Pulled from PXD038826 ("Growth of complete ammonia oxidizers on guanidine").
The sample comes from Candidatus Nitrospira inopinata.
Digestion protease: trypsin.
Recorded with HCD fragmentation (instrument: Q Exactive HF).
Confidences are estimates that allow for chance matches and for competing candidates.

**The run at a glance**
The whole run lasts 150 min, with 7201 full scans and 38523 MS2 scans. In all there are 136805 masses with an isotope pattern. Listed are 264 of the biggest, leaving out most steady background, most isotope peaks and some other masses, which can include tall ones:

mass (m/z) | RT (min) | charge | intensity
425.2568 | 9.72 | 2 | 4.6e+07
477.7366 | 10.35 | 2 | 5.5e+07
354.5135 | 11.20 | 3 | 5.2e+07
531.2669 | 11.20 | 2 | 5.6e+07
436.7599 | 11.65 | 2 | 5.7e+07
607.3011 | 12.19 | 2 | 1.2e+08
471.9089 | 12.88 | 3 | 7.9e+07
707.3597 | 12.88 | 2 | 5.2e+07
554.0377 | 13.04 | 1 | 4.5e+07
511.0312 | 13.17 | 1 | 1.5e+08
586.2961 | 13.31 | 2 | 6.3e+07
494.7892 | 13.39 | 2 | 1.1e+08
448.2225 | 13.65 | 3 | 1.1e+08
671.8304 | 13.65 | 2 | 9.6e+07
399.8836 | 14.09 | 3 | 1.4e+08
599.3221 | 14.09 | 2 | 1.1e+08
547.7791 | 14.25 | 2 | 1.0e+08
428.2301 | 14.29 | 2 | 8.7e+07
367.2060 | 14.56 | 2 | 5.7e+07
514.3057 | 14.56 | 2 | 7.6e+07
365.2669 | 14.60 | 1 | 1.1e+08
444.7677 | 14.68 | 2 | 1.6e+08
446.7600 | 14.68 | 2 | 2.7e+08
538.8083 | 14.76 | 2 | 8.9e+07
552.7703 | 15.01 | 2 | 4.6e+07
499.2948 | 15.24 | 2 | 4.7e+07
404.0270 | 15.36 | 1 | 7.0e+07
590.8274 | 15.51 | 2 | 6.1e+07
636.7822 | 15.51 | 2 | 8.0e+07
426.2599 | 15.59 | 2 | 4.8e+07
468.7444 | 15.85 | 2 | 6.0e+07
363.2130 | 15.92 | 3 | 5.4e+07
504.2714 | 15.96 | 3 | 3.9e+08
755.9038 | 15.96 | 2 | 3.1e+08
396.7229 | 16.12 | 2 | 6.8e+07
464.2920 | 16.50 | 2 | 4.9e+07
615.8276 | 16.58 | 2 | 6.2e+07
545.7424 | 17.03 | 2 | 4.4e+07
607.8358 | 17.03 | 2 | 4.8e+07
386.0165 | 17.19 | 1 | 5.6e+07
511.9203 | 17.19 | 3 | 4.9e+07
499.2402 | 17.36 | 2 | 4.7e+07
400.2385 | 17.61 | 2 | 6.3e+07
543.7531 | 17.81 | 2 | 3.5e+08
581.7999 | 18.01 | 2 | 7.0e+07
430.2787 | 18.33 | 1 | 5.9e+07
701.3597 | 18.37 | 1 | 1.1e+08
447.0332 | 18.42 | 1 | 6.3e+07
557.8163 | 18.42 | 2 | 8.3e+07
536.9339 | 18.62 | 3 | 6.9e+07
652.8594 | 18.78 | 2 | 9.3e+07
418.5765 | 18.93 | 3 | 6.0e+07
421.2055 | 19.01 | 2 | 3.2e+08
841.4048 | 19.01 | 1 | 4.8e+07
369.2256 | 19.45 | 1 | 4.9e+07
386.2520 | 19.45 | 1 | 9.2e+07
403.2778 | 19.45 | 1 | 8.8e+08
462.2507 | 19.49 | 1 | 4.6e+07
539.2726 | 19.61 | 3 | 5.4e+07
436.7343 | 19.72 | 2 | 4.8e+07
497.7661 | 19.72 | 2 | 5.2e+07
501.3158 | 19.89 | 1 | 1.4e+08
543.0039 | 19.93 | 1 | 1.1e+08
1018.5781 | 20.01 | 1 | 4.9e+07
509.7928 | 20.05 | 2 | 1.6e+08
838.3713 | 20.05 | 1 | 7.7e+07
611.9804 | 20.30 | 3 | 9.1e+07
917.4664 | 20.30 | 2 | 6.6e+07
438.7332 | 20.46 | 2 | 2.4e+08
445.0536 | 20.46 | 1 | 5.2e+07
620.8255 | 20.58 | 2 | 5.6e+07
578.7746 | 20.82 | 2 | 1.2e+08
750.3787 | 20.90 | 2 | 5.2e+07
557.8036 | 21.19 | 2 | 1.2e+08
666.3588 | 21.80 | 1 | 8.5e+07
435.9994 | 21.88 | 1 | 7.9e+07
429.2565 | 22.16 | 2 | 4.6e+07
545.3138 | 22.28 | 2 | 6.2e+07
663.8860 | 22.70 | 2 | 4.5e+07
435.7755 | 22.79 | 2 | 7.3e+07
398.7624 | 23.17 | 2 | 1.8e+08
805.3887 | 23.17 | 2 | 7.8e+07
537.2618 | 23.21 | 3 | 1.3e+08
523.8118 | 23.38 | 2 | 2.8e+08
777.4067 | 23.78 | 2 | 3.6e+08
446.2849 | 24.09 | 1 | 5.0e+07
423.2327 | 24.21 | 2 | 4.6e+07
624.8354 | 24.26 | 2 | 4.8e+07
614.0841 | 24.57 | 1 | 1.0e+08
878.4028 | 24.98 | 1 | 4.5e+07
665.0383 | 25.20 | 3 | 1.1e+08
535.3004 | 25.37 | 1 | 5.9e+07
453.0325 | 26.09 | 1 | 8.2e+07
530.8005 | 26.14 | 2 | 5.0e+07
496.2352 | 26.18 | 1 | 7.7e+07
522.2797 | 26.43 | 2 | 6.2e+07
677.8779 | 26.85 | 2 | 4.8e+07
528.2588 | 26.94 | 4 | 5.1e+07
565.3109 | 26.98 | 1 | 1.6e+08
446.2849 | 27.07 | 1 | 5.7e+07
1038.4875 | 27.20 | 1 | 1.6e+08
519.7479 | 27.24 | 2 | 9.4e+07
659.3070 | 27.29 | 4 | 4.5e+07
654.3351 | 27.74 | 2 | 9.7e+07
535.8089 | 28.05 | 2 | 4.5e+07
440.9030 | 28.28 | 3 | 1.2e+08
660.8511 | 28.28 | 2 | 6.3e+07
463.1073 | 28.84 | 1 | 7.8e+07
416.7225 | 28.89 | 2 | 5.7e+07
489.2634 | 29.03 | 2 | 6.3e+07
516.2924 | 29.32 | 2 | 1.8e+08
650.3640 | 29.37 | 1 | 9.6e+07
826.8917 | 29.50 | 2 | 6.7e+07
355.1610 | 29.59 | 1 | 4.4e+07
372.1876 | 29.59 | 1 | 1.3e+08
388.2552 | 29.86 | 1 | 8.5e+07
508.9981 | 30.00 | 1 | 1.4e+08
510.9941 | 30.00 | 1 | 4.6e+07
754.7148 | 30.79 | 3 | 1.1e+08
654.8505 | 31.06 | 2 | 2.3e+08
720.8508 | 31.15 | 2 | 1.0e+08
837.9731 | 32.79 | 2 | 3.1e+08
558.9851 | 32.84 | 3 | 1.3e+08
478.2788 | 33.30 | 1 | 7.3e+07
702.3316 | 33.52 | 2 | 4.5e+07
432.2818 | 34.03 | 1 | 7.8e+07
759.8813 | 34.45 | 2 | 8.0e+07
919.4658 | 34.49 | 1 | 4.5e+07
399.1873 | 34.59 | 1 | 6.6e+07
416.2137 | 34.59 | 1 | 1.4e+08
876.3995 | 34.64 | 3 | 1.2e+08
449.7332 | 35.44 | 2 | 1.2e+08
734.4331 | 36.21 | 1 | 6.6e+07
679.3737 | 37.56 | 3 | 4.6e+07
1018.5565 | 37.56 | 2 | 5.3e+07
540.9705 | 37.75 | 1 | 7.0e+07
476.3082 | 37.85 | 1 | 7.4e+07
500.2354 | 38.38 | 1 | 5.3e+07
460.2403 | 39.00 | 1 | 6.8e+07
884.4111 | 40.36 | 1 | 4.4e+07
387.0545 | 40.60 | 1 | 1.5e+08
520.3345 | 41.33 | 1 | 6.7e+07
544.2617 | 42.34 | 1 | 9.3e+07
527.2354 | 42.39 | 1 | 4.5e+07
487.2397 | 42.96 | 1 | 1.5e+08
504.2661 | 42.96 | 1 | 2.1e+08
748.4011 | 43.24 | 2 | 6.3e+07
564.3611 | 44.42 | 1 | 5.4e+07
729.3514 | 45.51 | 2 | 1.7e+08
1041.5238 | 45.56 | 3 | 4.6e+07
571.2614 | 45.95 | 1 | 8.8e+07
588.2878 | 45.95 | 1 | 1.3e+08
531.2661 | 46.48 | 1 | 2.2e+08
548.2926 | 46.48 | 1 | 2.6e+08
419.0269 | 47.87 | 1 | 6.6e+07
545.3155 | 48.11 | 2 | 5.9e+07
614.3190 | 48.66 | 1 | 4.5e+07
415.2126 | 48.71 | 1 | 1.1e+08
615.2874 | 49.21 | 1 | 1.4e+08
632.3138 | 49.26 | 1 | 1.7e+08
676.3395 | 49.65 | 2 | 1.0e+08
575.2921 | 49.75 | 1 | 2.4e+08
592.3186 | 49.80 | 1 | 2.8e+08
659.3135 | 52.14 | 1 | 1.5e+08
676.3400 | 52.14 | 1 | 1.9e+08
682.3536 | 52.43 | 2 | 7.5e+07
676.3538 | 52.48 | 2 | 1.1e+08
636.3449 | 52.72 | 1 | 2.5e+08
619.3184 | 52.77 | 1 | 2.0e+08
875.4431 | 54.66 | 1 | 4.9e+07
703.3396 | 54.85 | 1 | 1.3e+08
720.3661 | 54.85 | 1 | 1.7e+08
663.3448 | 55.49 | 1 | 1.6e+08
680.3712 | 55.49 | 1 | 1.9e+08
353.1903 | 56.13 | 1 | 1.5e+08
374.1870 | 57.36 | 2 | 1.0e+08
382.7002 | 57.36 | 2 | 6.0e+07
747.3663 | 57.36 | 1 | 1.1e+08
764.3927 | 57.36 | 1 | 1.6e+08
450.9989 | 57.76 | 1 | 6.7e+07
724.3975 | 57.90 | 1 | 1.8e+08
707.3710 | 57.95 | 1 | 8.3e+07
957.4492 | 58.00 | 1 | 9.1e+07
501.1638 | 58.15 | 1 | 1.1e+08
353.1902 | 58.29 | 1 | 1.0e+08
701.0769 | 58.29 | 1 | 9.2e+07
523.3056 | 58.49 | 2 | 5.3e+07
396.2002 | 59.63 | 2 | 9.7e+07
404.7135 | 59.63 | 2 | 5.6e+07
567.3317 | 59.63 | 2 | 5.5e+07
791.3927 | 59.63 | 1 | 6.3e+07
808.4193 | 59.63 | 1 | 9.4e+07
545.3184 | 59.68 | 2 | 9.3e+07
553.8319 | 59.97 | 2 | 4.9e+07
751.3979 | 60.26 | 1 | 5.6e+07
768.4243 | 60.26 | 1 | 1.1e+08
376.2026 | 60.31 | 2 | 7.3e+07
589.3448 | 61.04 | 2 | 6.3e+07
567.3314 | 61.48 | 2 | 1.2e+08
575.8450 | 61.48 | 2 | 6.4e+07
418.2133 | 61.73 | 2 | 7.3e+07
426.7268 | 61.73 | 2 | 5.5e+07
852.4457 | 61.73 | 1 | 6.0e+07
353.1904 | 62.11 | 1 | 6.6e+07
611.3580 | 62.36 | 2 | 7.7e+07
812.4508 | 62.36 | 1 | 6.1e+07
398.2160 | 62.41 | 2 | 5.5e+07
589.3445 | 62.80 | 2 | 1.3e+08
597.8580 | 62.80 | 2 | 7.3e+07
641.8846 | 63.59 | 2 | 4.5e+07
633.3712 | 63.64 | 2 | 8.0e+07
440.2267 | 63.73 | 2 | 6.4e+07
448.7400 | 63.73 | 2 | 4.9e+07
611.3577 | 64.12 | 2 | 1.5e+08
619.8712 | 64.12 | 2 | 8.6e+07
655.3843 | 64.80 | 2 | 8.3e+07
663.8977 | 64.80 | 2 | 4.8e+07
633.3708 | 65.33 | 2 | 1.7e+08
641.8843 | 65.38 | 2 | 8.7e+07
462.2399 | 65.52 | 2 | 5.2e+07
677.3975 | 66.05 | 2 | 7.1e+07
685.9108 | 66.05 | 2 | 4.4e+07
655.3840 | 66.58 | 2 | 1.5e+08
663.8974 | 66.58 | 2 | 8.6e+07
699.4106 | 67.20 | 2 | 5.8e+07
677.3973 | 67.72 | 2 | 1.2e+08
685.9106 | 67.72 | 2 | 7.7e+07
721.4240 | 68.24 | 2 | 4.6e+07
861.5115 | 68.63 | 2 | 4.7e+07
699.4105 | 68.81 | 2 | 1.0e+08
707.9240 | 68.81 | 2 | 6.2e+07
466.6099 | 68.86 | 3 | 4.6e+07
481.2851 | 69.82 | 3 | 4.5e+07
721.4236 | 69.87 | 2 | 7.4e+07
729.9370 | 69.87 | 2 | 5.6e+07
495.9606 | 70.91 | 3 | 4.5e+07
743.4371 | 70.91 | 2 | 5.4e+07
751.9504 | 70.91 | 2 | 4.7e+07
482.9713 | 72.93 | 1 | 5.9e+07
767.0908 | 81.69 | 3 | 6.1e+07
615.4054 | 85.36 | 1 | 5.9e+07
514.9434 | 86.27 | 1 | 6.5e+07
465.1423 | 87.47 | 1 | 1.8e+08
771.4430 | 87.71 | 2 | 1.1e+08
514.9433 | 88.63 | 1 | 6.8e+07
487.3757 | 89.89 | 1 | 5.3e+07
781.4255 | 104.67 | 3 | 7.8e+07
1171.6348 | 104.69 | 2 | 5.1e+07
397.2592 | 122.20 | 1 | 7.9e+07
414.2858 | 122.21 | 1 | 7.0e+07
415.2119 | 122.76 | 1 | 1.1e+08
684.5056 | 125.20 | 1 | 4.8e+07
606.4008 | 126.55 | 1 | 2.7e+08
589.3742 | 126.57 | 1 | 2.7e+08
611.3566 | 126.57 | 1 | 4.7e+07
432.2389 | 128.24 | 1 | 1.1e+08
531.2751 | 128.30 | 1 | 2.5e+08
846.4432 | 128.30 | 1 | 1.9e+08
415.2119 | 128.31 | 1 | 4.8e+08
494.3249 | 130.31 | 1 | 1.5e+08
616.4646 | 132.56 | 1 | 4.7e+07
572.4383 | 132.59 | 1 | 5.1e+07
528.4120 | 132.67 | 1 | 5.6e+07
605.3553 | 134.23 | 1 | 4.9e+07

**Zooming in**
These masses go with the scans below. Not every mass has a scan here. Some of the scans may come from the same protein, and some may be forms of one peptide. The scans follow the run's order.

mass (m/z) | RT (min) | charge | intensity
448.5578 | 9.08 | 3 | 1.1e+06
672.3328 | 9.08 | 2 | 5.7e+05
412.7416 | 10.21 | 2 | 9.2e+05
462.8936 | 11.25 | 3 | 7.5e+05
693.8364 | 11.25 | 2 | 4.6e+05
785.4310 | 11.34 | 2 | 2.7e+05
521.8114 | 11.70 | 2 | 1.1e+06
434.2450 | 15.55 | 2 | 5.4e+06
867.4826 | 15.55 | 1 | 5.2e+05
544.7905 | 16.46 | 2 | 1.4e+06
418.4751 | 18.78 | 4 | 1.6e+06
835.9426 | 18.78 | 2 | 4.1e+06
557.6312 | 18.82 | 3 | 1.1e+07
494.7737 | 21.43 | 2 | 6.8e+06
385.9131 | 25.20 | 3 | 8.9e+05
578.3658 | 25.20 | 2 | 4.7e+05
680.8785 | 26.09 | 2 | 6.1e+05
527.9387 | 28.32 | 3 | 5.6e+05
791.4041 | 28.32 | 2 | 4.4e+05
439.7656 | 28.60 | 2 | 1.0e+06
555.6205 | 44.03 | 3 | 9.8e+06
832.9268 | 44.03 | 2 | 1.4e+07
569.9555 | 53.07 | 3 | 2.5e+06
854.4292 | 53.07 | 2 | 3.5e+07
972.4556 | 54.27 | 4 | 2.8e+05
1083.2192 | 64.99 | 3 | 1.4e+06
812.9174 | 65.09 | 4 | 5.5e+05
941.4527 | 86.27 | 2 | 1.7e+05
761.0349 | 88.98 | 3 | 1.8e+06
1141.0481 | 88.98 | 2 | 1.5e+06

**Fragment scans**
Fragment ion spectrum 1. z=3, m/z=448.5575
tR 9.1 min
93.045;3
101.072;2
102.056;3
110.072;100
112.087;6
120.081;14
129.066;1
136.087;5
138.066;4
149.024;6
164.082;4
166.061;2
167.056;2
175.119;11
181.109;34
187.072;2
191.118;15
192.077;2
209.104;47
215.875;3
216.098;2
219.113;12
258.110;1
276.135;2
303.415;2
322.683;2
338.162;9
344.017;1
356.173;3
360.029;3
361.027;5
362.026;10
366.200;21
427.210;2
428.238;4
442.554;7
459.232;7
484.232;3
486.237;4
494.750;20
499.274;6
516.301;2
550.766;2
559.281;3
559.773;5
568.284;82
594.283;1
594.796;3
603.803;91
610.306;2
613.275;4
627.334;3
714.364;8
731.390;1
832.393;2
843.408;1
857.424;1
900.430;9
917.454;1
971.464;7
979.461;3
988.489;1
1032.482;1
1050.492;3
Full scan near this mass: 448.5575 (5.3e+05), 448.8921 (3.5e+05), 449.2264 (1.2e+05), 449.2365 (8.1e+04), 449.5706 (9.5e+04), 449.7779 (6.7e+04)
Ion assignments:
110.07  Imm-H
603.80  y11++
568.28  y10++
209.10  b2
181.11  a2
366.20  y6++
494.75  y9++
191.12  internal AF-CO
120.08  Imm-F
219.11  internal AF
175.12  y1
900.43  y8-NH3
338.16  b3-H2O
714.36  y6-NH3
971.46  y9-NH3
442.55  prec-H2O+++
459.23  y8++
112.09  Imm-R-NH3
499.27  y4-NH3
559.77  y10-NH3++
613.28  b6
428.24  y3-NH3
486.24  y9-NH3++
356.17  b3
594.80  y11-H2O++
627.33  y5-NH3
484.23  b5
102.06  Imm-E
559.28  y10-H2O++
276.14  internal FAG
427.21  b4
187.07  internal GE
216.10  internal SQ
101.07  Imm-Q
322.68  y5++
516.30  y4
988.49  y9
843.41  y7-NH3
129.07  internal AG
731.39  y6
917.45  y8
258.11  internal AGE
Peptide call: HAFAGESQANRR
How sure: 0.99
From: Rubrerythrin (rbr, A0A0S4KSY1, Candidatus Nitrospira)

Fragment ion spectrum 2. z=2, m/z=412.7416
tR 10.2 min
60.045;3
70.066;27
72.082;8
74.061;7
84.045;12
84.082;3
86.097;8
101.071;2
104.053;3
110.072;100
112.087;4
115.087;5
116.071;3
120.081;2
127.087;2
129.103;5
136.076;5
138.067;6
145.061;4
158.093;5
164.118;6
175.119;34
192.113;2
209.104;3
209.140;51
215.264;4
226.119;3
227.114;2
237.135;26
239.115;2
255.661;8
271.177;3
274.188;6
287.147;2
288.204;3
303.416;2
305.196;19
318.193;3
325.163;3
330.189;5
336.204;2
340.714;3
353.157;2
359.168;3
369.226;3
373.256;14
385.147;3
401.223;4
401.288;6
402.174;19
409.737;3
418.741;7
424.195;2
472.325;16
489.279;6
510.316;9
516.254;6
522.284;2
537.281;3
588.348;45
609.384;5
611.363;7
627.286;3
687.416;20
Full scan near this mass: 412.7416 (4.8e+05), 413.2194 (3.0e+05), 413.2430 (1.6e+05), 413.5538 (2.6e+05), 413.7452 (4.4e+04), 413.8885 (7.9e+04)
Ion assignments:
110.07  Imm-H
209.14  a2
588.35  y5
175.12  y1
237.14  b2
687.42  y6
86.10  Imm-L/I
72.08  Imm-V
489.28  y4
158.09  y1-NH3
112.09  Imm-R-NH3
318.19  b3-H2O
271.18  y2-NH3
60.05  Imm-S
537.28  b5
288.20  y2
336.20  b3
Peptide call: HVVNSLR
How sure: 0.85
From: 4-hydroxy-3-methylbut-2-enyl diphosphate reductase (ispH, A0A0S4KTS8, Candidatus Nitrospira)
Probably co-isolated: SGAHAIIR [z=2] - b2 145.06, b4 353.16, y3 401.29, b5 424.20, y4 472.33, y5 609.38

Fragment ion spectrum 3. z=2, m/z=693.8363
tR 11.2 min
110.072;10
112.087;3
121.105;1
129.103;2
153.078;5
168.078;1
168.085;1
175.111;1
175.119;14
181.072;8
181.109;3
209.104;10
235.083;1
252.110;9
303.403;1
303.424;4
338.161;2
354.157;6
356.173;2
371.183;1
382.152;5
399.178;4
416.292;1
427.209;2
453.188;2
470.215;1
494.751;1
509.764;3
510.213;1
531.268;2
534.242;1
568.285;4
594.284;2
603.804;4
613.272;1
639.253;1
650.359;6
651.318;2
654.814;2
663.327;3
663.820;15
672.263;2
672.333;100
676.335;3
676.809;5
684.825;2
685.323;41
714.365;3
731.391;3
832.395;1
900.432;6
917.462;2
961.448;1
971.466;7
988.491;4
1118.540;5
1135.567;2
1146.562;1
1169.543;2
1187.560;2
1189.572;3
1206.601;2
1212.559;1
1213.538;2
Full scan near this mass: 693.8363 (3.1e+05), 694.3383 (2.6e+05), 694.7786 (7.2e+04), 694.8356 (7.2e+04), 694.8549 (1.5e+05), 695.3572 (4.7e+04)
Relative to scan 1, the neutral mass is about 43.01 Da heavier. The peaks in common include that scan's y1, y6, y8, y9, y9++, y10++ and y11++. Moved by the same mass: scan 1's b2 to 252.11, b3 to 399.18, b4 to 470.22.
Ion assignments:
685.32  prec-NH3++
175.12  y1
110.07  Imm-H
252.11  b2
181.07  b1
971.47  y9-NH3
900.43  y8-NH3
1118.54  y10-NH3
153.08  a1
568.29  y10++
399.18  b3
988.49  y9
603.80  y11++
112.09  Imm-R-NH3
714.37  y6-NH3
731.39  y6
1189.57  y11-NH3
1135.57  y10
917.46  y8
684.83  prec-H2O++
1206.60  y11
470.22  b4
1212.56  b11
494.75  y9++
371.18  a3
Peptide call: (carb)-HAFAGESQANRR
How sure: 0.90
From: Rubrerythrin (rbr, A0A0S4KSY1, Candidatus Nitrospira)

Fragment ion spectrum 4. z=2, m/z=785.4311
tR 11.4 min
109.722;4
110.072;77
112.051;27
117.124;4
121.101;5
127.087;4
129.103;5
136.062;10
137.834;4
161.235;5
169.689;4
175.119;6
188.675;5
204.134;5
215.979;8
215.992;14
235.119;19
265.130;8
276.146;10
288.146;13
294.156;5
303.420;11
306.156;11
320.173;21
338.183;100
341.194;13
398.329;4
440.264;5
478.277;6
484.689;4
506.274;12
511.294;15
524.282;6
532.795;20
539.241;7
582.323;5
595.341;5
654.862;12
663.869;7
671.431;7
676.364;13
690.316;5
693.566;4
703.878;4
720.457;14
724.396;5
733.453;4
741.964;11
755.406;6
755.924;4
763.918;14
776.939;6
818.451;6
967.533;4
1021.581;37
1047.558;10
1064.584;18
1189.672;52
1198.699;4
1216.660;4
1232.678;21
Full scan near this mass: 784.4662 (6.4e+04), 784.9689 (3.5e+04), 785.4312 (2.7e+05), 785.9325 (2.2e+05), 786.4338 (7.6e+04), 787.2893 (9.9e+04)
Ion assignments:
338.18  b3
110.07  Imm-H
320.17  b3-H2O
1232.68  y12
532.80  y10++
235.12  internal HP
1064.58  y10
676.36  y13-H2O++
341.19  y3
506.27  b5
306.16  internal HPA
1047.56  y10-NH3
478.28  a5
524.28  y10-NH3++
204.13  y2
129.10  y1-H2O
440.26  y4
294.16  internal VHG
967.53  y9
Peptide call: TVHPAPPASTK(carb)VHGK
How sure: 0.35
From: Cytochrome c domain-containing protein (NITINOP_3336, A0A0S4L0Y0, Candidatus Nitrospira), if the peptide is right

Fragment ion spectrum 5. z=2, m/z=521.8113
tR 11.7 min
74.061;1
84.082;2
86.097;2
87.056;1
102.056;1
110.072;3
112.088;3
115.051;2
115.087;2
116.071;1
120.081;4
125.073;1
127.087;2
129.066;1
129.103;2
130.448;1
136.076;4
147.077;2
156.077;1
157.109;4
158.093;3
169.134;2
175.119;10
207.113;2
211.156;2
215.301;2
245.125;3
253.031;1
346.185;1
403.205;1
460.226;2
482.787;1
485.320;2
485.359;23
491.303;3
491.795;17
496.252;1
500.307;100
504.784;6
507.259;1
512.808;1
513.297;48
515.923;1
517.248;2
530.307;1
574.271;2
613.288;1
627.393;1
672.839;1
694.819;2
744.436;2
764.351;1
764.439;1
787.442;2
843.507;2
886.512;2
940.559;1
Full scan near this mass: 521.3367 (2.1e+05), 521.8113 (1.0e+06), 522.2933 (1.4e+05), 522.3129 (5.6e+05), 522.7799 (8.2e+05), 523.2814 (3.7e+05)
Ion assignments:
513.30  prec-NH3++
175.12  y1
157.11  y1-H2O
112.09  Imm-R-NH3
245.13  y2-NH3
158.09  y1-NH3
886.51  y8
787.44  y7
86.10  Imm-L/I
512.81  prec-H2O++
764.44  b7-NH3
530.31  y4
Peptide call: RVSGLPK(carb)SR
How sure: 0.75
From: Malate dehydrogenase (mdh, A0A0S4KND2, Candidatus Nitrospira), if the peptide is right

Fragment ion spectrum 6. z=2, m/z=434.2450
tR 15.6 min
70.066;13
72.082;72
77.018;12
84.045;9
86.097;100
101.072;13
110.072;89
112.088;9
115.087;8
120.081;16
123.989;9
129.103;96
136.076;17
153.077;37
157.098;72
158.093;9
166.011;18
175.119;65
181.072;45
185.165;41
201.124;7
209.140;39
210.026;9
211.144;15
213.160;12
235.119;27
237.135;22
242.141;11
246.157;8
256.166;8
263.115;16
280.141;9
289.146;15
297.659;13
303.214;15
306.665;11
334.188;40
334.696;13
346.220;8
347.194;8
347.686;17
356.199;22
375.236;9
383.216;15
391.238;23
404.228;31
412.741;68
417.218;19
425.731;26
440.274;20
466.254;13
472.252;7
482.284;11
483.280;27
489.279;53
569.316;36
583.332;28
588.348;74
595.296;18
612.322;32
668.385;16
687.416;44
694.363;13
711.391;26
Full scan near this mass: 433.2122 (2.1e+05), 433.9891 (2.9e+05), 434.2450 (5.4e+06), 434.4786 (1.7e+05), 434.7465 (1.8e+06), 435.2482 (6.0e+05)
Compared with scan 2, the neutral mass is about 43.01 Da heavier. Shared peaks include scan 2's y1, y4, y5 and y6. Shifted by that mass: scan 2's b2 to 280.14.
Ion assignments:
86.10  Imm-L/I
110.07  Imm-H
588.35  y5
72.08  Imm-V
175.12  y1
489.28  y4
181.07  b1
687.42  y6
153.08  a1
425.73  prec-NH3++
280.14  b2
158.09  y1-NH3
112.09  Imm-R-NH3
375.24  y3
472.25  y4-NH3
Peptide call: (carb)-HVVNSLR
How sure: 0.90
From: 4-hydroxy-3-methylbut-2-enyl diphosphate reductase (ispH, A0A0S4KTS8, Candidatus Nitrospira)

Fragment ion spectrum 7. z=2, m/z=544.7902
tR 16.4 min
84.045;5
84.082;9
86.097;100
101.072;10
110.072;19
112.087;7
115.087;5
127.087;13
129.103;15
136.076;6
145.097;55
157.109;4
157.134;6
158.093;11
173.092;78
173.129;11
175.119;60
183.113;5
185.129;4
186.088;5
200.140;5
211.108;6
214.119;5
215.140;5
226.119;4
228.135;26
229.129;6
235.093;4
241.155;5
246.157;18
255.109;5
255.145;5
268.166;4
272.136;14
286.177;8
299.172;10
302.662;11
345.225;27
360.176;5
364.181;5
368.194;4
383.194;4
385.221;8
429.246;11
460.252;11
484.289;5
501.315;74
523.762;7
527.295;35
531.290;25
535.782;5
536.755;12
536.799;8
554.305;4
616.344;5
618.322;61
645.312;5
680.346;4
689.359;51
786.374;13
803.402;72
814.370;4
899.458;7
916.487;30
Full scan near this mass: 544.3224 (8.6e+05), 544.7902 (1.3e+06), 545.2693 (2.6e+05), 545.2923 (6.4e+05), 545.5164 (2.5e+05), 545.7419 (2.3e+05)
Ion assignments:
86.10  Imm-L/I
173.09  b2
803.40  y8
618.32  y6
175.12  y1
145.10  a2
689.36  y7
916.49  y9
345.23  y3
228.14  internal LN
531.29  y5
786.37  y8-NH3
158.09  y1-NH3
460.25  y4
299.17  internal ALN
286.18  b3
112.09  Imm-R-NH3
899.46  y9-NH3
157.13  internal AL-CO
186.09  internal NA
200.14  internal LN-CO
535.78  prec-H2O++
383.19  b4-NH3
268.17  b3-H2O
157.11  y1-H2O
185.13  internal AL
Peptide call: TALNASADAVR
How sure: 0.98
From: Malate dehydrogenase (mdh, A0A0S4KND2, Candidatus Nitrospira)

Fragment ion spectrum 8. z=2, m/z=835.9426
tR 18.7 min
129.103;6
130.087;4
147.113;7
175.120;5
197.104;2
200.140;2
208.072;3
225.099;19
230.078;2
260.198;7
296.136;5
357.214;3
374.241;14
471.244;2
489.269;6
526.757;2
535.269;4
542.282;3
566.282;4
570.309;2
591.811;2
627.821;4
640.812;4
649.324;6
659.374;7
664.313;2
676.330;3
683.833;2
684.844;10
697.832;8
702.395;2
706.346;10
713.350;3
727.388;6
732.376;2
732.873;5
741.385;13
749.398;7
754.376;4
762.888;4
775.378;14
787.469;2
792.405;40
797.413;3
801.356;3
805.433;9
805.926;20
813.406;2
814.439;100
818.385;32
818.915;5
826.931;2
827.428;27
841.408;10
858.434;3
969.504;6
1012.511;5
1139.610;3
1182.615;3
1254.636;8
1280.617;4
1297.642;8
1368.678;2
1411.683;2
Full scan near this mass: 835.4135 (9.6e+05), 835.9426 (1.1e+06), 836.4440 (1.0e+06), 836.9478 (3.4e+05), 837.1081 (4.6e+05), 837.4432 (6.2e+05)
Ion assignments:
827.43  prec-NH3++
225.10  b2
374.24  y3
841.41  b7
706.35  b12++
697.83  b12-NH3++
1297.64  b11
147.11  y1
659.37  y6
260.20  y2
489.27  y4
649.32  b11++
129.10  y1-H2O
296.14  b3
1012.51  b8
754.38  b13-NH3++
535.27  b9++
640.81  b11-NH3++
566.28  b5
762.89  b13++
130.09  y1-NH3
1280.62  b11-NH3
357.21  y3-NH3
713.35  b6
1182.62  b10
197.10  a2
1411.68  b12
826.93  prec-H2O++
591.81  b10++
526.76  b9-NH3++
Peptide call: SHANRFQK(carb)GLDNLK
How sure: 0.90
From: Rubrerythrin (rbr, A0A0S4KSY1, Candidatus Nitrospira)

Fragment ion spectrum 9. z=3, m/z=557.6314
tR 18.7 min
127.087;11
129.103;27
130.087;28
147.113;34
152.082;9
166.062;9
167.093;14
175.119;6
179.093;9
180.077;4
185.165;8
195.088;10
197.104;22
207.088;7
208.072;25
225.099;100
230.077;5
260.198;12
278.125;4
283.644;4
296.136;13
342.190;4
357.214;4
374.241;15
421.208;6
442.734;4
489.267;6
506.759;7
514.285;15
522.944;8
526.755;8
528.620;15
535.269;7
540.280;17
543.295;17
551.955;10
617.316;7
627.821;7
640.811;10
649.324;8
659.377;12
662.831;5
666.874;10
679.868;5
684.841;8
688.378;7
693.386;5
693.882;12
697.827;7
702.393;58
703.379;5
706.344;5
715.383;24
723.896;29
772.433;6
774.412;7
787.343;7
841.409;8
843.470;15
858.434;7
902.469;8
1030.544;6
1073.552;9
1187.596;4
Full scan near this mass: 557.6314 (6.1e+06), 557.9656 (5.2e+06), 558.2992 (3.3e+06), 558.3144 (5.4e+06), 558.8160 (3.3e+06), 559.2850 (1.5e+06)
Same neutral mass as scan 8, at another charge and at about the same time. Recurring here: that scan's b9++, b11++, b12++, y1, y2, y3, y4 and y6.
Ion assignments:
225.10  b2
147.11  y1
723.90  y12++
130.09  y1-NH3
129.10  y1-H2O
715.38  y12-NH3++
197.10  a2
374.24  y3
528.62  y13+++
296.14  b3
260.20  y2
659.38  y6
551.96  prec-NH3+++
640.81  b11-NH3++
841.41  b7
526.76  b9-NH3++
649.32  b11++
207.09  b2-H2O
506.76  b8++
697.83  b12-NH3++
535.27  b9++
688.38  y11++
489.27  y4
421.21  b7++
706.34  b12++
230.08  internal DN
679.87  y11-NH3++
357.21  y3-NH3
278.13  b3-H2O
283.64  b5++
342.19  internal ANR
Peptide call: SHANRFQK(carb)GLDNLK
How sure: 0.90
From: Rubrerythrin (rbr, A0A0S4KSY1, Candidatus Nitrospira)

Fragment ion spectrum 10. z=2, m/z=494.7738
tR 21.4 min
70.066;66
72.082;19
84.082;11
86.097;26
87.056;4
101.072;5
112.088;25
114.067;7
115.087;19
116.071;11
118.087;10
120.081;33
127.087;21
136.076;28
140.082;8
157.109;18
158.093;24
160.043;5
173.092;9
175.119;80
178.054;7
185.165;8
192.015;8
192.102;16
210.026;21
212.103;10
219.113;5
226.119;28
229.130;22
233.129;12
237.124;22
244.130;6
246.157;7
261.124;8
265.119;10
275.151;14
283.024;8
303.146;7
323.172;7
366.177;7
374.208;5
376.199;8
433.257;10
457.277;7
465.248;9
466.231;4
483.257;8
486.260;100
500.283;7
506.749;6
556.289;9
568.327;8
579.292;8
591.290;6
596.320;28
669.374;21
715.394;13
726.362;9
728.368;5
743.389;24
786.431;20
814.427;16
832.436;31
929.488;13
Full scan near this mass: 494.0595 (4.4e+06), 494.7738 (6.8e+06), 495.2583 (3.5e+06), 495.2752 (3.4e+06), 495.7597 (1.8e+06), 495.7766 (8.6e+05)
Ion assignments:
486.26  prec-NH3++
175.12  y1
120.08  Imm-F
832.44  y6
596.32  b4
136.08  Imm-Y
86.10  Imm-L/I
112.09  Imm-R-NH3
158.09  y1-NH3
743.39  b5
229.13  y2-NH3
669.37  y5
786.43  a6
157.11  y1-H2O
814.43  b6
715.39  a5
433.26  b3
556.29  y4
726.36  b5-NH3
579.29  b4-NH3
376.20  y3-NH3
568.33  a4
303.15  b2-NH3
246.16  y2
219.11  internal FA
Peptide call: RYLYFAR
How sure: 0.99
From: Rubrerythrin (rbr, A0A0S4KSY1, Candidatus Nitrospira)

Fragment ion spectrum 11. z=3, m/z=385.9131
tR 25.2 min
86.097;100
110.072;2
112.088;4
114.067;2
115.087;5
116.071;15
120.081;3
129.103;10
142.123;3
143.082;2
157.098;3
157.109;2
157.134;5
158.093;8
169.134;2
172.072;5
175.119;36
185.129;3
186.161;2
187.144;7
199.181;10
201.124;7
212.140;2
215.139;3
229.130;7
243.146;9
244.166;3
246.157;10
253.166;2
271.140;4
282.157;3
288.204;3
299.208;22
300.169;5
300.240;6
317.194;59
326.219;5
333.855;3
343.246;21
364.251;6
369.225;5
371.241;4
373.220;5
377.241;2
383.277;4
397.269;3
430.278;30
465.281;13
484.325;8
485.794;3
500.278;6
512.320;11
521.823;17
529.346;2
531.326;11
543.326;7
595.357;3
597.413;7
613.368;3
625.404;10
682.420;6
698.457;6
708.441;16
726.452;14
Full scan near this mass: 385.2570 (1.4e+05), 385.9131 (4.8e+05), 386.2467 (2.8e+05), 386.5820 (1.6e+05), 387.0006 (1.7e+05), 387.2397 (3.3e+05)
Ion assignments:
86.10  Imm-L/I
317.19  y3
175.12  y1
430.28  y4
521.82  y9++
708.44  b6-H2O
726.45  b6
465.28  y8++
512.32  b4
531.33  y5
246.16  y2
625.40  b5
199.18  a2
484.33  a4
158.09  y1-NH3
187.14  internal LT-CO
597.41  a5
229.13  y2-NH3
698.46  a6
157.13  internal IA-CO
115.09  internal AA-CO
300.17  y3-NH3
383.28  b3
112.09  Imm-R-NH3
185.13  internal IA
215.14  internal LT
143.08  internal AA
157.11  y1-H2O
Peptide call: LIRELTIAAR
How sure: 0.99
From: Probable transcriptional regulatory protein NITINOP_1281 (yebC, A0A0S4KSH3, Candidatus Nitrospira)

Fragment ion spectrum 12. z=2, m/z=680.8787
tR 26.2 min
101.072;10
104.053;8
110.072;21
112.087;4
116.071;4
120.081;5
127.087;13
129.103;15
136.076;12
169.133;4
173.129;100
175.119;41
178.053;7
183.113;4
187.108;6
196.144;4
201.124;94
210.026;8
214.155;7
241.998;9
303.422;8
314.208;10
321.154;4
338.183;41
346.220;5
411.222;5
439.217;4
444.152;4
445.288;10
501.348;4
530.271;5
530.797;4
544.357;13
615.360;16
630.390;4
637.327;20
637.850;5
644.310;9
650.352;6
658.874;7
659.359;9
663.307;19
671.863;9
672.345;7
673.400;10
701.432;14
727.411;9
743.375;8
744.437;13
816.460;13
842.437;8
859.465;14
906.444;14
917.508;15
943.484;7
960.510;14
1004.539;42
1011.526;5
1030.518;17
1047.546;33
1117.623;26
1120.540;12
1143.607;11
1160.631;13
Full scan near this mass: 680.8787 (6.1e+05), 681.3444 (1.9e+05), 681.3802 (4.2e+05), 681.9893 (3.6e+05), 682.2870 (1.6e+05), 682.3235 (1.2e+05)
Ion assignments:
173.13  a2
201.12  b2
175.12  y1
1047.55  y9
1030.52  y9-NH3
859.47  y7
960.51  y8
1160.63  y10
744.44  y6
544.36  y4
1143.61  y10-NH3
673.40  y5
445.29  y3
314.21  b3
727.41  y6-NH3
842.44  y7-NH3
943.48  y8-NH3
346.22  y2
183.11  b2-H2O
112.09  Imm-R-NH3
Peptide call: TVISTDAEVVK(carb)R
How sure: 0.90
From: Shikimate kinase (aroK, A0A0S4KT11, Candidatus Nitrospira)

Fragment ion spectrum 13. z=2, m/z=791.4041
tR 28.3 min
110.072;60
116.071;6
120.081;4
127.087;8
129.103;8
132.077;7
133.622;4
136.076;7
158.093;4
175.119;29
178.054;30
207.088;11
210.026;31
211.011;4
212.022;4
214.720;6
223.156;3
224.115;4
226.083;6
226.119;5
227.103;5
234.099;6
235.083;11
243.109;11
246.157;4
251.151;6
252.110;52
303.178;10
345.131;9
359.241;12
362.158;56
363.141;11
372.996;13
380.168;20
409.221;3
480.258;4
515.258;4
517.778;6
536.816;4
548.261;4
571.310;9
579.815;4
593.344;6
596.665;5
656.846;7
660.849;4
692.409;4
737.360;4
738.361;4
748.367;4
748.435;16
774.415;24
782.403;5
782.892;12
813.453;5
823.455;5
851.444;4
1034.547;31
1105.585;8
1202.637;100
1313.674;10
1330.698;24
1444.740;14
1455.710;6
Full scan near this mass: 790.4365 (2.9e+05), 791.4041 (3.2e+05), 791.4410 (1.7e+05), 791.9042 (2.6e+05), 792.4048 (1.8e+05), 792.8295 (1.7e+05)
Ion assignments:
1202.64  y11
110.07  Imm-H
362.16  b3-H2O
252.11  b2
1034.55  y9
175.12  y1
1330.70  y12
380.17  b3
1444.74  y13
782.89  prec-NH3++
243.11  internal NQ
363.14  b3-NH3
235.08  b2-NH3
1313.67  y12-NH3
1105.59  y10
136.08  Imm-Y
234.10  b2-H2O
517.78  y9++
593.34  y5
226.12  internal QP
823.46  y7
782.40  prec-H2O++
480.26  y4
548.26  b5
224.12  a2
246.16  y2
692.41  y6
158.09  y1-NH3
409.22  y3
Peptide call: HNQPAPNMVLAYAR
How sure: 0.99
From: Porin (NITINOP_1508, A0A0S4KPX3, Candidatus Nitrospira)

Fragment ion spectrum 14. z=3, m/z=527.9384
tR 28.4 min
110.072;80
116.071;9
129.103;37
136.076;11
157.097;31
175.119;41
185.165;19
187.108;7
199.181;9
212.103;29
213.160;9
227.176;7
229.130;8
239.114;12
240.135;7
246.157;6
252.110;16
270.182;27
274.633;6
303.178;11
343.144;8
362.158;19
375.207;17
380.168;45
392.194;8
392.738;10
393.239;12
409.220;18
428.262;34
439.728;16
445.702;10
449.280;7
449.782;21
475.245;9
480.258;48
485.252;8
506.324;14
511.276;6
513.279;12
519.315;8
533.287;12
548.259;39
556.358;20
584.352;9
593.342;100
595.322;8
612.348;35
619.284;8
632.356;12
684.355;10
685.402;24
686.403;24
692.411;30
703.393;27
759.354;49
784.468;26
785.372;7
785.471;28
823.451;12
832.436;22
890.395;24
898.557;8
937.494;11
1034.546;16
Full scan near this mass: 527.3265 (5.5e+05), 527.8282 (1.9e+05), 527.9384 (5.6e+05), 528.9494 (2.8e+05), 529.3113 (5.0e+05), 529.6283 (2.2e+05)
The same neutral mass as scan 13, in a different charge state and at about the same time. The peaks in common include that scan's y1, y2, y3, y4, y5, y6, y7 and y9.
Ion assignments:
593.34  y5
110.07  Imm-H
759.35  b7
480.26  y4
380.17  b3
175.12  y1
548.26  b5
692.41  y6
212.10  internal PN
890.40  b8
362.16  b3-H2O
185.17  internal VL-CO
409.22  y3
252.11  b2
1034.55  y9
239.11  b4++
823.45  y7
136.08  Imm-Y
937.49  y8
445.70  b8++
213.16  internal VL
229.13  y2-NH3
343.14  internal PNM
392.19  y3-NH3
274.63  b5++
246.16  y2
Peptide call: HNQPAPNMVLAYAR
How sure: 0.99
From: Porin (NITINOP_1508, A0A0S4KPX3, Candidatus Nitrospira)

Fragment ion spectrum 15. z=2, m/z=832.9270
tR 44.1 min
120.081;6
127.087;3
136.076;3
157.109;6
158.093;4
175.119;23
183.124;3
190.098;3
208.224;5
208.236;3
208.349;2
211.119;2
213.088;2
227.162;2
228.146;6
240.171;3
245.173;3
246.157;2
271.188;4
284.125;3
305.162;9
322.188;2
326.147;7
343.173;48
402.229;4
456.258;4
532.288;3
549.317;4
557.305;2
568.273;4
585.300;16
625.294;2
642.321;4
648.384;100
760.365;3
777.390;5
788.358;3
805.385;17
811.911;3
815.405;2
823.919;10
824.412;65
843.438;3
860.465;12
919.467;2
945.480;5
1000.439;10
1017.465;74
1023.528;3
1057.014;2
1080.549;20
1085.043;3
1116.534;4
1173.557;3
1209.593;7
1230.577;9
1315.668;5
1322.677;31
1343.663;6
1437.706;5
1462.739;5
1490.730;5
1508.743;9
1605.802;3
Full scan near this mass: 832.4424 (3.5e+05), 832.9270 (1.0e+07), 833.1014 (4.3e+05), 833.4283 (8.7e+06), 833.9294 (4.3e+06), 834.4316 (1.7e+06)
Ion assignments:
648.38  y6
1017.47  b9
824.41  prec-NH3++
343.17  b3
1322.68  y12
175.12  y1
1080.55  y10
805.39  b7
585.30  b5
860.47  y8
1000.44  b9-NH3
823.92  prec-H2O++
1230.58  b12
1508.74  y14
305.16  y2-NH3
326.15  b3-NH3
1209.59  y11
1343.66  b13
157.11  y1-H2O
120.08  Imm-F
228.15  b2
777.39  a7
1462.74  a14
1490.73  b14
1437.71  y13
1315.67  a13
642.32  b6
568.27  b5-NH3
456.26  b4
158.09  y1-NH3
549.32  y5
1116.53  b10
1173.56  b11
788.36  b7-NH3
1023.53  y9
136.08  Imm-Y
532.29  y5-NH3
843.44  y8-NH3
557.31  a5
211.12  b2-NH3
322.19  y2
213.09  internal PD
625.29  b6-NH3
Peptide call: RADIEGYPDVGGLFR
How sure: 0.99
From: Rubrerythrin (rbr, A0A0S4KSY1, Candidatus Nitrospira)

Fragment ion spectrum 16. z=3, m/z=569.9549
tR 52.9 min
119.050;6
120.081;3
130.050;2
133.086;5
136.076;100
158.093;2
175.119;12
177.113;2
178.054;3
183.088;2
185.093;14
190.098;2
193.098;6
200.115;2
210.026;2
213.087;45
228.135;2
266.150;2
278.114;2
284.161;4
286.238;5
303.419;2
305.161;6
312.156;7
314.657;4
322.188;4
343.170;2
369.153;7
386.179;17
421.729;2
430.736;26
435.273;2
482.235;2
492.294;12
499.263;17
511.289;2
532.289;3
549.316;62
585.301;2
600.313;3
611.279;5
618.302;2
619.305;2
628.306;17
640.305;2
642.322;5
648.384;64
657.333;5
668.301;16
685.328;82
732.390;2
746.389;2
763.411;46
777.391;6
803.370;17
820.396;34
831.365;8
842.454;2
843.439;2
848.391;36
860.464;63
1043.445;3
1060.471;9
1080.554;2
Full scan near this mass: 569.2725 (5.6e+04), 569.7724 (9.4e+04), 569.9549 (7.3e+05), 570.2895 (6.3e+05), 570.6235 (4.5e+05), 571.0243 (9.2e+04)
Relative to scan 15, the neutral mass is about 43.00 Da heavier. Shared peaks include scan 15's y1, y2, y5, y6, y8 and y10. Shifted by that mass: that scan's b3 to 386.18, b4 to 499.26, b5 to 628.31, b6 to 685.33, b7 to 848.39.
Ion assignments:
136.08  Imm-Y
685.33  b6
648.38  y6
860.46  y8
549.32  y5
763.41  y7
213.09  internal PD
848.39  b7
820.40  a7
430.74  y8++
628.31  b5
499.26  b4
386.18  b3
668.30  b6-NH3
185.09  internal PD-CO
492.29  y4
175.12  y1
1060.47  b9
831.37  b7-NH3
312.16  internal PDV
369.15  b3-NH3
305.16  y2-NH3
611.28  b5-NH3
657.33  a6
322.19  y2
314.66  b5++
1043.45  b9-NH3
120.08  Imm-F
600.31  a5
532.29  y5-NH3
228.14  internal GGL
843.44  y8-NH3
158.09  y1-NH3
842.45  y8-H2O
343.17  b6++
482.24  b4-NH3
435.27  y3
200.12  b1
1080.55  y10
746.39  y7-NH3
421.73  y8-H2O++
Peptide call: (carb)-RADIEGYPDVGGLFR
How sure: 0.90
From: Rubrerythrin (rbr, A0A0S4KSY1, Candidatus Nitrospira)

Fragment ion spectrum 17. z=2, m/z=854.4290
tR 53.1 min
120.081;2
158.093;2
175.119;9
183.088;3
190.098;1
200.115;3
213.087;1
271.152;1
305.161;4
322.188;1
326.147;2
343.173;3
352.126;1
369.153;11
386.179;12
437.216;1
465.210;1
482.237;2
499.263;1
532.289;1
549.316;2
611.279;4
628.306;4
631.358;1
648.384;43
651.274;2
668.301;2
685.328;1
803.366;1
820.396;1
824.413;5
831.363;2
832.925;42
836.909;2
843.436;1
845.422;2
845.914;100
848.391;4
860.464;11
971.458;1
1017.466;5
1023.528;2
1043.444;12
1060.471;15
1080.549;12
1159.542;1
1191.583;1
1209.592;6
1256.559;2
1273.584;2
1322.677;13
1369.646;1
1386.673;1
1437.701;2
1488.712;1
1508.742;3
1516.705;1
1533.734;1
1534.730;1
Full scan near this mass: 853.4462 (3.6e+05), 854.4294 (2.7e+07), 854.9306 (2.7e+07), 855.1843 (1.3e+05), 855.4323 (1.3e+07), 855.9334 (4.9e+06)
The same neutral mass as scan 16, in a different charge state and at about the same time. The peaks in common include scan 16's b7, b9, y1, y2, y5, y6, y8 and y10.
Ion assignments:
845.91  prec-NH3++
648.38  y6
1060.47  b9
1322.68  y12
1043.44  b9-NH3
1080.55  y10
386.18  b3
860.46  y8
369.15  b3-NH3
175.12  y1
1209.59  y11
848.39  b7
305.16  y2-NH3
628.31  b5
611.28  b5-NH3
200.12  b1
1508.74  y14
549.32  y5
120.08  Imm-F
831.36  b7-NH3
1273.58  b12
1023.53  y9
482.24  b4-NH3
158.09  y1-NH3
1256.56  b12-NH3
668.30  b6-NH3
845.42  prec-H2O++
1437.70  y13
1369.65  b13-NH3
685.33  b6
843.44  y8-NH3
499.26  b4
1534.73  b14 iso1
631.36  y6-NH3
1516.71  b14-NH3
1533.73  b14
271.15  b2
1191.58  y11-H2O
1386.67  b13
322.19  y2
820.40  a7
213.09  internal PD
1159.54  b10
532.29  y5-NH3
Peptide call: (carb)-RADIEGYPDVGGLFR
How sure: 0.85
From: Rubrerythrin (rbr, A0A0S4KSY1, Candidatus Nitrospira)

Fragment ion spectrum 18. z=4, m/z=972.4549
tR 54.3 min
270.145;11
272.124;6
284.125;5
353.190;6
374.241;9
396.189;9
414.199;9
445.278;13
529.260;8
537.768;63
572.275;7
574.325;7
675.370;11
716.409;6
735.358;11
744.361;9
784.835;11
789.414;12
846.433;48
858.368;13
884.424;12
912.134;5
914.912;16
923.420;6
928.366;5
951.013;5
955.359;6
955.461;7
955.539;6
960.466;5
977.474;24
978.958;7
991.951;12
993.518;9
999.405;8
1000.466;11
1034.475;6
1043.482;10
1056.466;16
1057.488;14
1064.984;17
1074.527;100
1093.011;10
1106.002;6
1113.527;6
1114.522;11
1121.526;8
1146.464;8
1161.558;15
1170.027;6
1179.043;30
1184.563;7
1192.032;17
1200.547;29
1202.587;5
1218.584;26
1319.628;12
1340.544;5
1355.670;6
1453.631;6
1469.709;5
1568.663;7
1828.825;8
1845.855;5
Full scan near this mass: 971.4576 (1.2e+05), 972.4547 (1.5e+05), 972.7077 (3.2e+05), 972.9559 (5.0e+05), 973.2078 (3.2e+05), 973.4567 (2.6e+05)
Ion assignments:
1074.53  y10
537.77  y10++
846.43  y8
1200.55  b22++
1218.58  y12
977.47  y9
1192.03  b22-NH3++
1064.98  b19++
1056.47  b19-NH3++
914.91  b17++
1161.56  y11
858.37  b16++
445.28  y4
1319.63  y13
991.95  b18-NH3++
789.41  y7
735.36  y15-H2O++
675.37  y6
1114.52  b20++
1000.47  b18++
270.15  internal PAT
784.84  b15++
744.36  y15++
374.24  y3
414.20  internal PATGS
1828.83  b17
1146.46  b11
999.41  b10
1568.66  b15
572.28  y11-H2O++
574.33  y5
1453.63  b14
1106.00  b20-NH3++
272.12  internal VGD
1340.54  b13
1469.71  y15-H2O
928.37  b9
284.13  internal DPA
Peptide call: DTSEAETGHAFGHLDFLK(carb)EVGDPATGSPMGNTEANLK
How sure: 0.90
From: Rubrerythrin (rbr, A0A0S4KSY1, Candidatus Nitrospira)

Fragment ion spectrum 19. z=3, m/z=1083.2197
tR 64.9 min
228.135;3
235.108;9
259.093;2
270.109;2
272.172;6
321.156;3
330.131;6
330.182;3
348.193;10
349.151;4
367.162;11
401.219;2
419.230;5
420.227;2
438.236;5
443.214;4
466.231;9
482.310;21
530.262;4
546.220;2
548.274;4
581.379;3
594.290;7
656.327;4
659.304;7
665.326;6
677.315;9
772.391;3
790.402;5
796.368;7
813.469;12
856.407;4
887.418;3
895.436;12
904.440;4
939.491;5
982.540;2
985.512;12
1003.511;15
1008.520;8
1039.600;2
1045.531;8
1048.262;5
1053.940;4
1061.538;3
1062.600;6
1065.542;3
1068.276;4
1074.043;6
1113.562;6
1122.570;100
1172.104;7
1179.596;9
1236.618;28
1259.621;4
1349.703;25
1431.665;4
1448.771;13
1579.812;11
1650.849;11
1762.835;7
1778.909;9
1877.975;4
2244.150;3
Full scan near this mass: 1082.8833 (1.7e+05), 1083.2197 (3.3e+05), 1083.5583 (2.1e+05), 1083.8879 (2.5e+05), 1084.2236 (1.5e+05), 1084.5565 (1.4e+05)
Ion assignments:
1122.57  y10
1236.62  y12
1349.70  y13
482.31  y4
1003.51  b9
1448.77  y14
985.51  y9
813.47  y7
1579.81  y15
1650.85  y16
367.16  internal PGPD
348.19  b3
235.11  b2
466.23  internal PGPDV
1778.91  y17
677.32  b6
1179.60  y11
1045.53  y20++
659.30  b6-H2O
1172.10  y23++
594.29  internal PGPDVQ
1074.04  y21++
272.17  y2
1113.56  y22-H2O++
330.13  internal AEE
790.40  b7
939.49  y18++
419.23  b4
548.27  b5
443.21  internal IAEE
530.26  b5-H2O
904.44  b8
1877.98  y18
581.38  y5
887.42  b8-NH3
2244.15  y22
228.14  internal LN
330.18  b3-H2O
772.39  b7-H2O
401.22  b4-H2O
270.11  internal GPD
259.09  internal EE
Peptide call: SFIAEELNVPGPDVQAMVLGGHGDTMVPLPR via the M+1 peak
How sure: 0.99
From: Malate dehydrogenase (mdh, A0A0S4KND2, Candidatus Nitrospira)

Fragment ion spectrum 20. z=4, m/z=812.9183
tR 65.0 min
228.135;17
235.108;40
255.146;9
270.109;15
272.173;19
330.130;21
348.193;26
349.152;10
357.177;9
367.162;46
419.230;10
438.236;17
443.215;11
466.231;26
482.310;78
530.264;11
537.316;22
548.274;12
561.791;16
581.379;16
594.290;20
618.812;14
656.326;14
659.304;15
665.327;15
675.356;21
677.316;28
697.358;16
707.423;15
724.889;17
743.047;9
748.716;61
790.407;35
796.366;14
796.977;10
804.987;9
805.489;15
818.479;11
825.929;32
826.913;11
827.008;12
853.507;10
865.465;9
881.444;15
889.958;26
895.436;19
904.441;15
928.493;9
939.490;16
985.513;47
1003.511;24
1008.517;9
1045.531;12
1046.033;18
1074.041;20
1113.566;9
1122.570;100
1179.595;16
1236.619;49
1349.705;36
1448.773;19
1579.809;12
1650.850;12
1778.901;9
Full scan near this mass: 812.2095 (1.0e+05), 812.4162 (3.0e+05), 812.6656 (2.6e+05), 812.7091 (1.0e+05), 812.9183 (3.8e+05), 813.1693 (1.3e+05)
Ion assignments:
1122.57  y10
482.31  y4
748.72  y22+++
1236.62  y12
985.51  y9
367.16  internal PGPD
235.11  b2
1349.71  y13
790.41  b7
825.93  y16++
677.32  b6
466.23  internal PGPDV
889.96  y17++
348.19  b3
1003.51  b9
330.13  internal AEE
675.36  y13++
1074.04  y21++
594.29  internal PGPDVQ
1448.77  y14
272.17  y2
1046.03  y20++ iso1
228.14  internal LN
724.89  y14++
561.79  y10++
697.36  y20+++
939.49  y18++
1179.60  y11
581.38  y5
881.44  y17-NH3++
904.44  b8
270.11  internal GPD
659.30  b6-H2O
618.81  y12++
548.27  b5
1650.85  y16
1045.53  y20++
1579.81  y15
443.22  internal IAEE
530.26  b5-H2O
419.23  b4
357.18  internal ELN
928.49  y8
255.15  y2-NH3
1113.57  y22-H2O++
1778.90  y17
Peptide call: SFIAEELNVPGPDVQAMVLGGHGDTMVPLPR via the M+2 peak
How sure: 0.99
From: Malate dehydrogenase (mdh, A0A0S4KND2, Candidatus Nitrospira)

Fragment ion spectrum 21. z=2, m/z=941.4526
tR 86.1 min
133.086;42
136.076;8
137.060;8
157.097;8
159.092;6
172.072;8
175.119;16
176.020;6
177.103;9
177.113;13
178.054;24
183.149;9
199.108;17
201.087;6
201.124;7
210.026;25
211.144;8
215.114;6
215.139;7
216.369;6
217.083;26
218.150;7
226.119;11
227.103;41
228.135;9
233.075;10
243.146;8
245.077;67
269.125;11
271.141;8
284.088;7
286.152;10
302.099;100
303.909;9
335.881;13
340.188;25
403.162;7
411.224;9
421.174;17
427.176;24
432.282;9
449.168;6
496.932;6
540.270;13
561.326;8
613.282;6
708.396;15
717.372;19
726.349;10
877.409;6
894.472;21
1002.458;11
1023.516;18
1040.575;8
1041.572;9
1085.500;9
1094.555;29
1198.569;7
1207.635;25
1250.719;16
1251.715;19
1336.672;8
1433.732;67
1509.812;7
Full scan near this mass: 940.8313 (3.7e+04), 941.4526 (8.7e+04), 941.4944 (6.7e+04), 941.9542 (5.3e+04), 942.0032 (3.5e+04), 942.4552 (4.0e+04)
Ion assignments:
302.10  b3
245.08  b2
1433.73  y12
227.10  internal PE
1094.56  y9
217.08  a2
1207.64  y10
340.19  internal PEL
894.47  y7
717.37  y12++
1023.52  y8
199.11  internal PE-CO
421.17  a4
708.40  y6
540.27  internal PELAE
726.35  internal PELAEW
411.22  internal PELA
432.28  y4
561.33  y5
1336.67  y11
218.15  y2
215.14  internal TL
284.09  b3-H2O
201.12  y2-NH3
449.17  b4
159.09  Imm-W
201.09  internal AE
Peptide call: DEGFPELAEWFETLAK
How sure: 0.99
From: Rubrerythrin (rbr, A0A0S4KSY1, Candidatus Nitrospira)

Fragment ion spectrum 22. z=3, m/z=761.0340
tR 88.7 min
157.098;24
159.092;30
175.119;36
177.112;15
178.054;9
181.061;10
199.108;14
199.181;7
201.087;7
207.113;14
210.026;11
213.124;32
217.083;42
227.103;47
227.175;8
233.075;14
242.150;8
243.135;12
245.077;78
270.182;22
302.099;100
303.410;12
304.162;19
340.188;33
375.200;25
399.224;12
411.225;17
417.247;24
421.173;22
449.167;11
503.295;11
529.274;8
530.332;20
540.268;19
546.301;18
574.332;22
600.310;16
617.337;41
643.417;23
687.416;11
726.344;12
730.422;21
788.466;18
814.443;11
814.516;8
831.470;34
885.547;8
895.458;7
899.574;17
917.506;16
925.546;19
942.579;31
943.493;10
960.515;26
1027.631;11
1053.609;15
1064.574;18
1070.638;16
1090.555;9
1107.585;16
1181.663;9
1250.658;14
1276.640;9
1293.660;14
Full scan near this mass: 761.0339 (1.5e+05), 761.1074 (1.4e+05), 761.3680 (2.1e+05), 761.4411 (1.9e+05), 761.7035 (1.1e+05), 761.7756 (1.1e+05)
Against scan 21, this peptide measures about 399.19 Da heavier. Shared peaks include scan 21's b2, b3 and b4. Moved by the same mass: that scan's y2 to 617.34 (y5 here), y4 to 831.47 (y7 here), y5 to 960.52 (y8 here), y6 to 1107.59 (y9 here), y7 to 1293.66 (y10 here).
Ion assignments:
302.10  b3
245.08  b2
227.10  internal PE
217.08  a2
617.34  y5
175.12  y1
831.47  y7
340.19  internal PEL
159.09  Imm-W
960.52  y8
375.20  y3
421.17  a4
730.42  y6
304.16  y2
540.27  internal PELAE
546.30  y4
411.23  internal PELA
600.31  y5-NH3
1107.59  y9
1293.66  y10
199.11  internal PE-CO
243.14  internal EL
726.34  internal PELAEW
449.17  b4
814.44  y7-NH3
943.49  y8-NH3
1276.64  y10-NH3
1090.56  y9-NH3
529.27  y4-NH3
201.09  internal AE
Peptide call: DEGFPELAEWFETLAK(carb)AER
How sure: 0.90
From: Rubrerythrin (rbr, A0A0S4KSY1, Candidatus Nitrospira)

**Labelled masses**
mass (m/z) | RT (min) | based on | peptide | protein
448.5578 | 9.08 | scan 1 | HAFAGESQANRR | rbr
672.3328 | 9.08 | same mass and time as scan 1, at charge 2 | HAFAGESQANRR | rbr
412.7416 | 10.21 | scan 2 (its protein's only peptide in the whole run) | HVVNSLR | ispH (rests on one peptide)
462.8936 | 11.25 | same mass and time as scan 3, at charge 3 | (carb)-HAFAGESQANRR | rbr
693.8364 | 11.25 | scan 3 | (carb)-HAFAGESQANRR | rbr
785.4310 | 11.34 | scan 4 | TVHPAPPASTK(carb)VHGK (only a guess) | Cytochrome c domain-containing protein (A0A0S4L0Y0), if the peptide is right
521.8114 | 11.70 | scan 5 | RVSGLPK(carb)SR (uncertain) | mdh, if the peptide is right
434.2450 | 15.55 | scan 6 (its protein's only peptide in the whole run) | (carb)-HVVNSLR | ispH (rests on one peptide)
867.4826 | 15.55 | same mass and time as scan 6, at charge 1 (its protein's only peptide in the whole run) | (carb)-HVVNSLR | ispH (rests on one peptide)
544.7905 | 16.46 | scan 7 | TALNASADAVR | mdh
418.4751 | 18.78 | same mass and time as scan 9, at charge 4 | SHANRFQK(carb)GLDNLK | rbr
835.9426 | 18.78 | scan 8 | SHANRFQK(carb)GLDNLK | rbr
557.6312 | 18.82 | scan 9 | SHANRFQK(carb)GLDNLK | rbr
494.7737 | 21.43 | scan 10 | RYLYFAR | rbr
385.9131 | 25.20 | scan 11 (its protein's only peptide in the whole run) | LIRELTIAAR | yebC (rests on one peptide)
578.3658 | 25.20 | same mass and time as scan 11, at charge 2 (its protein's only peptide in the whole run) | LIRELTIAAR | yebC (rests on one peptide)
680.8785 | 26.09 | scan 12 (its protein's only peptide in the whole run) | TVISTDAEVVK(carb)R | aroK (rests on one peptide)
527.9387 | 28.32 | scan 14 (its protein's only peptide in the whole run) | HNQPAPNMVLAYAR | Porin (A0A0S4KPX3) (rests on one peptide)
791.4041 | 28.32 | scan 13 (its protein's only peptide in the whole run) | HNQPAPNMVLAYAR | Porin (A0A0S4KPX3) (rests on one peptide)
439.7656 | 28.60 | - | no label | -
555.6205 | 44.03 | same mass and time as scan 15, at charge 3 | RADIEGYPDVGGLFR | rbr
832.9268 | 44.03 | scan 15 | RADIEGYPDVGGLFR | rbr
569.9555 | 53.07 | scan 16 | (carb)-RADIEGYPDVGGLFR | rbr
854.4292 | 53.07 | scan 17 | (carb)-RADIEGYPDVGGLFR | rbr
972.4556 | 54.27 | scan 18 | DTSEAETGHAFGHLDFLK(carb)EVGDPATGSPMGNTEANLK | rbr
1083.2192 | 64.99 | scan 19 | SFIAEELNVPGPDVQAMVLGGHGDTMVPLPR via the M+1 peak | mdh
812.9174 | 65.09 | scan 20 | SFIAEELNVPGPDVQAMVLGGHGDTMVPLPR via the M+2 peak | mdh
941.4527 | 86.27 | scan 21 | DEGFPELAEWFETLAK | rbr
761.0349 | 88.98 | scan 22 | DEGFPELAEWFETLAK(carb)AER | rbr
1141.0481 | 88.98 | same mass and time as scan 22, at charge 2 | DEGFPELAEWFETLAK(carb)AER | rbr

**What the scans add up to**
- Scans 1, 3, 8, 9, 10, 15, 16, 17, 18, 21 and 22: 7 peptides of Rubrerythrin (rbr, A0A0S4KSY1, Candidatus Nitrospira). These scans cover residues 16-85 and 108-140 of its 140 residues.
- Scans 7, 19 and 20: 2 peptides of Malate dehydrogenase (mdh, A0A0S4KND2, Candidatus Nitrospira). These scans cover residues 183-213 and 319-329 of its 340 residues. Scan 5 may belong here too.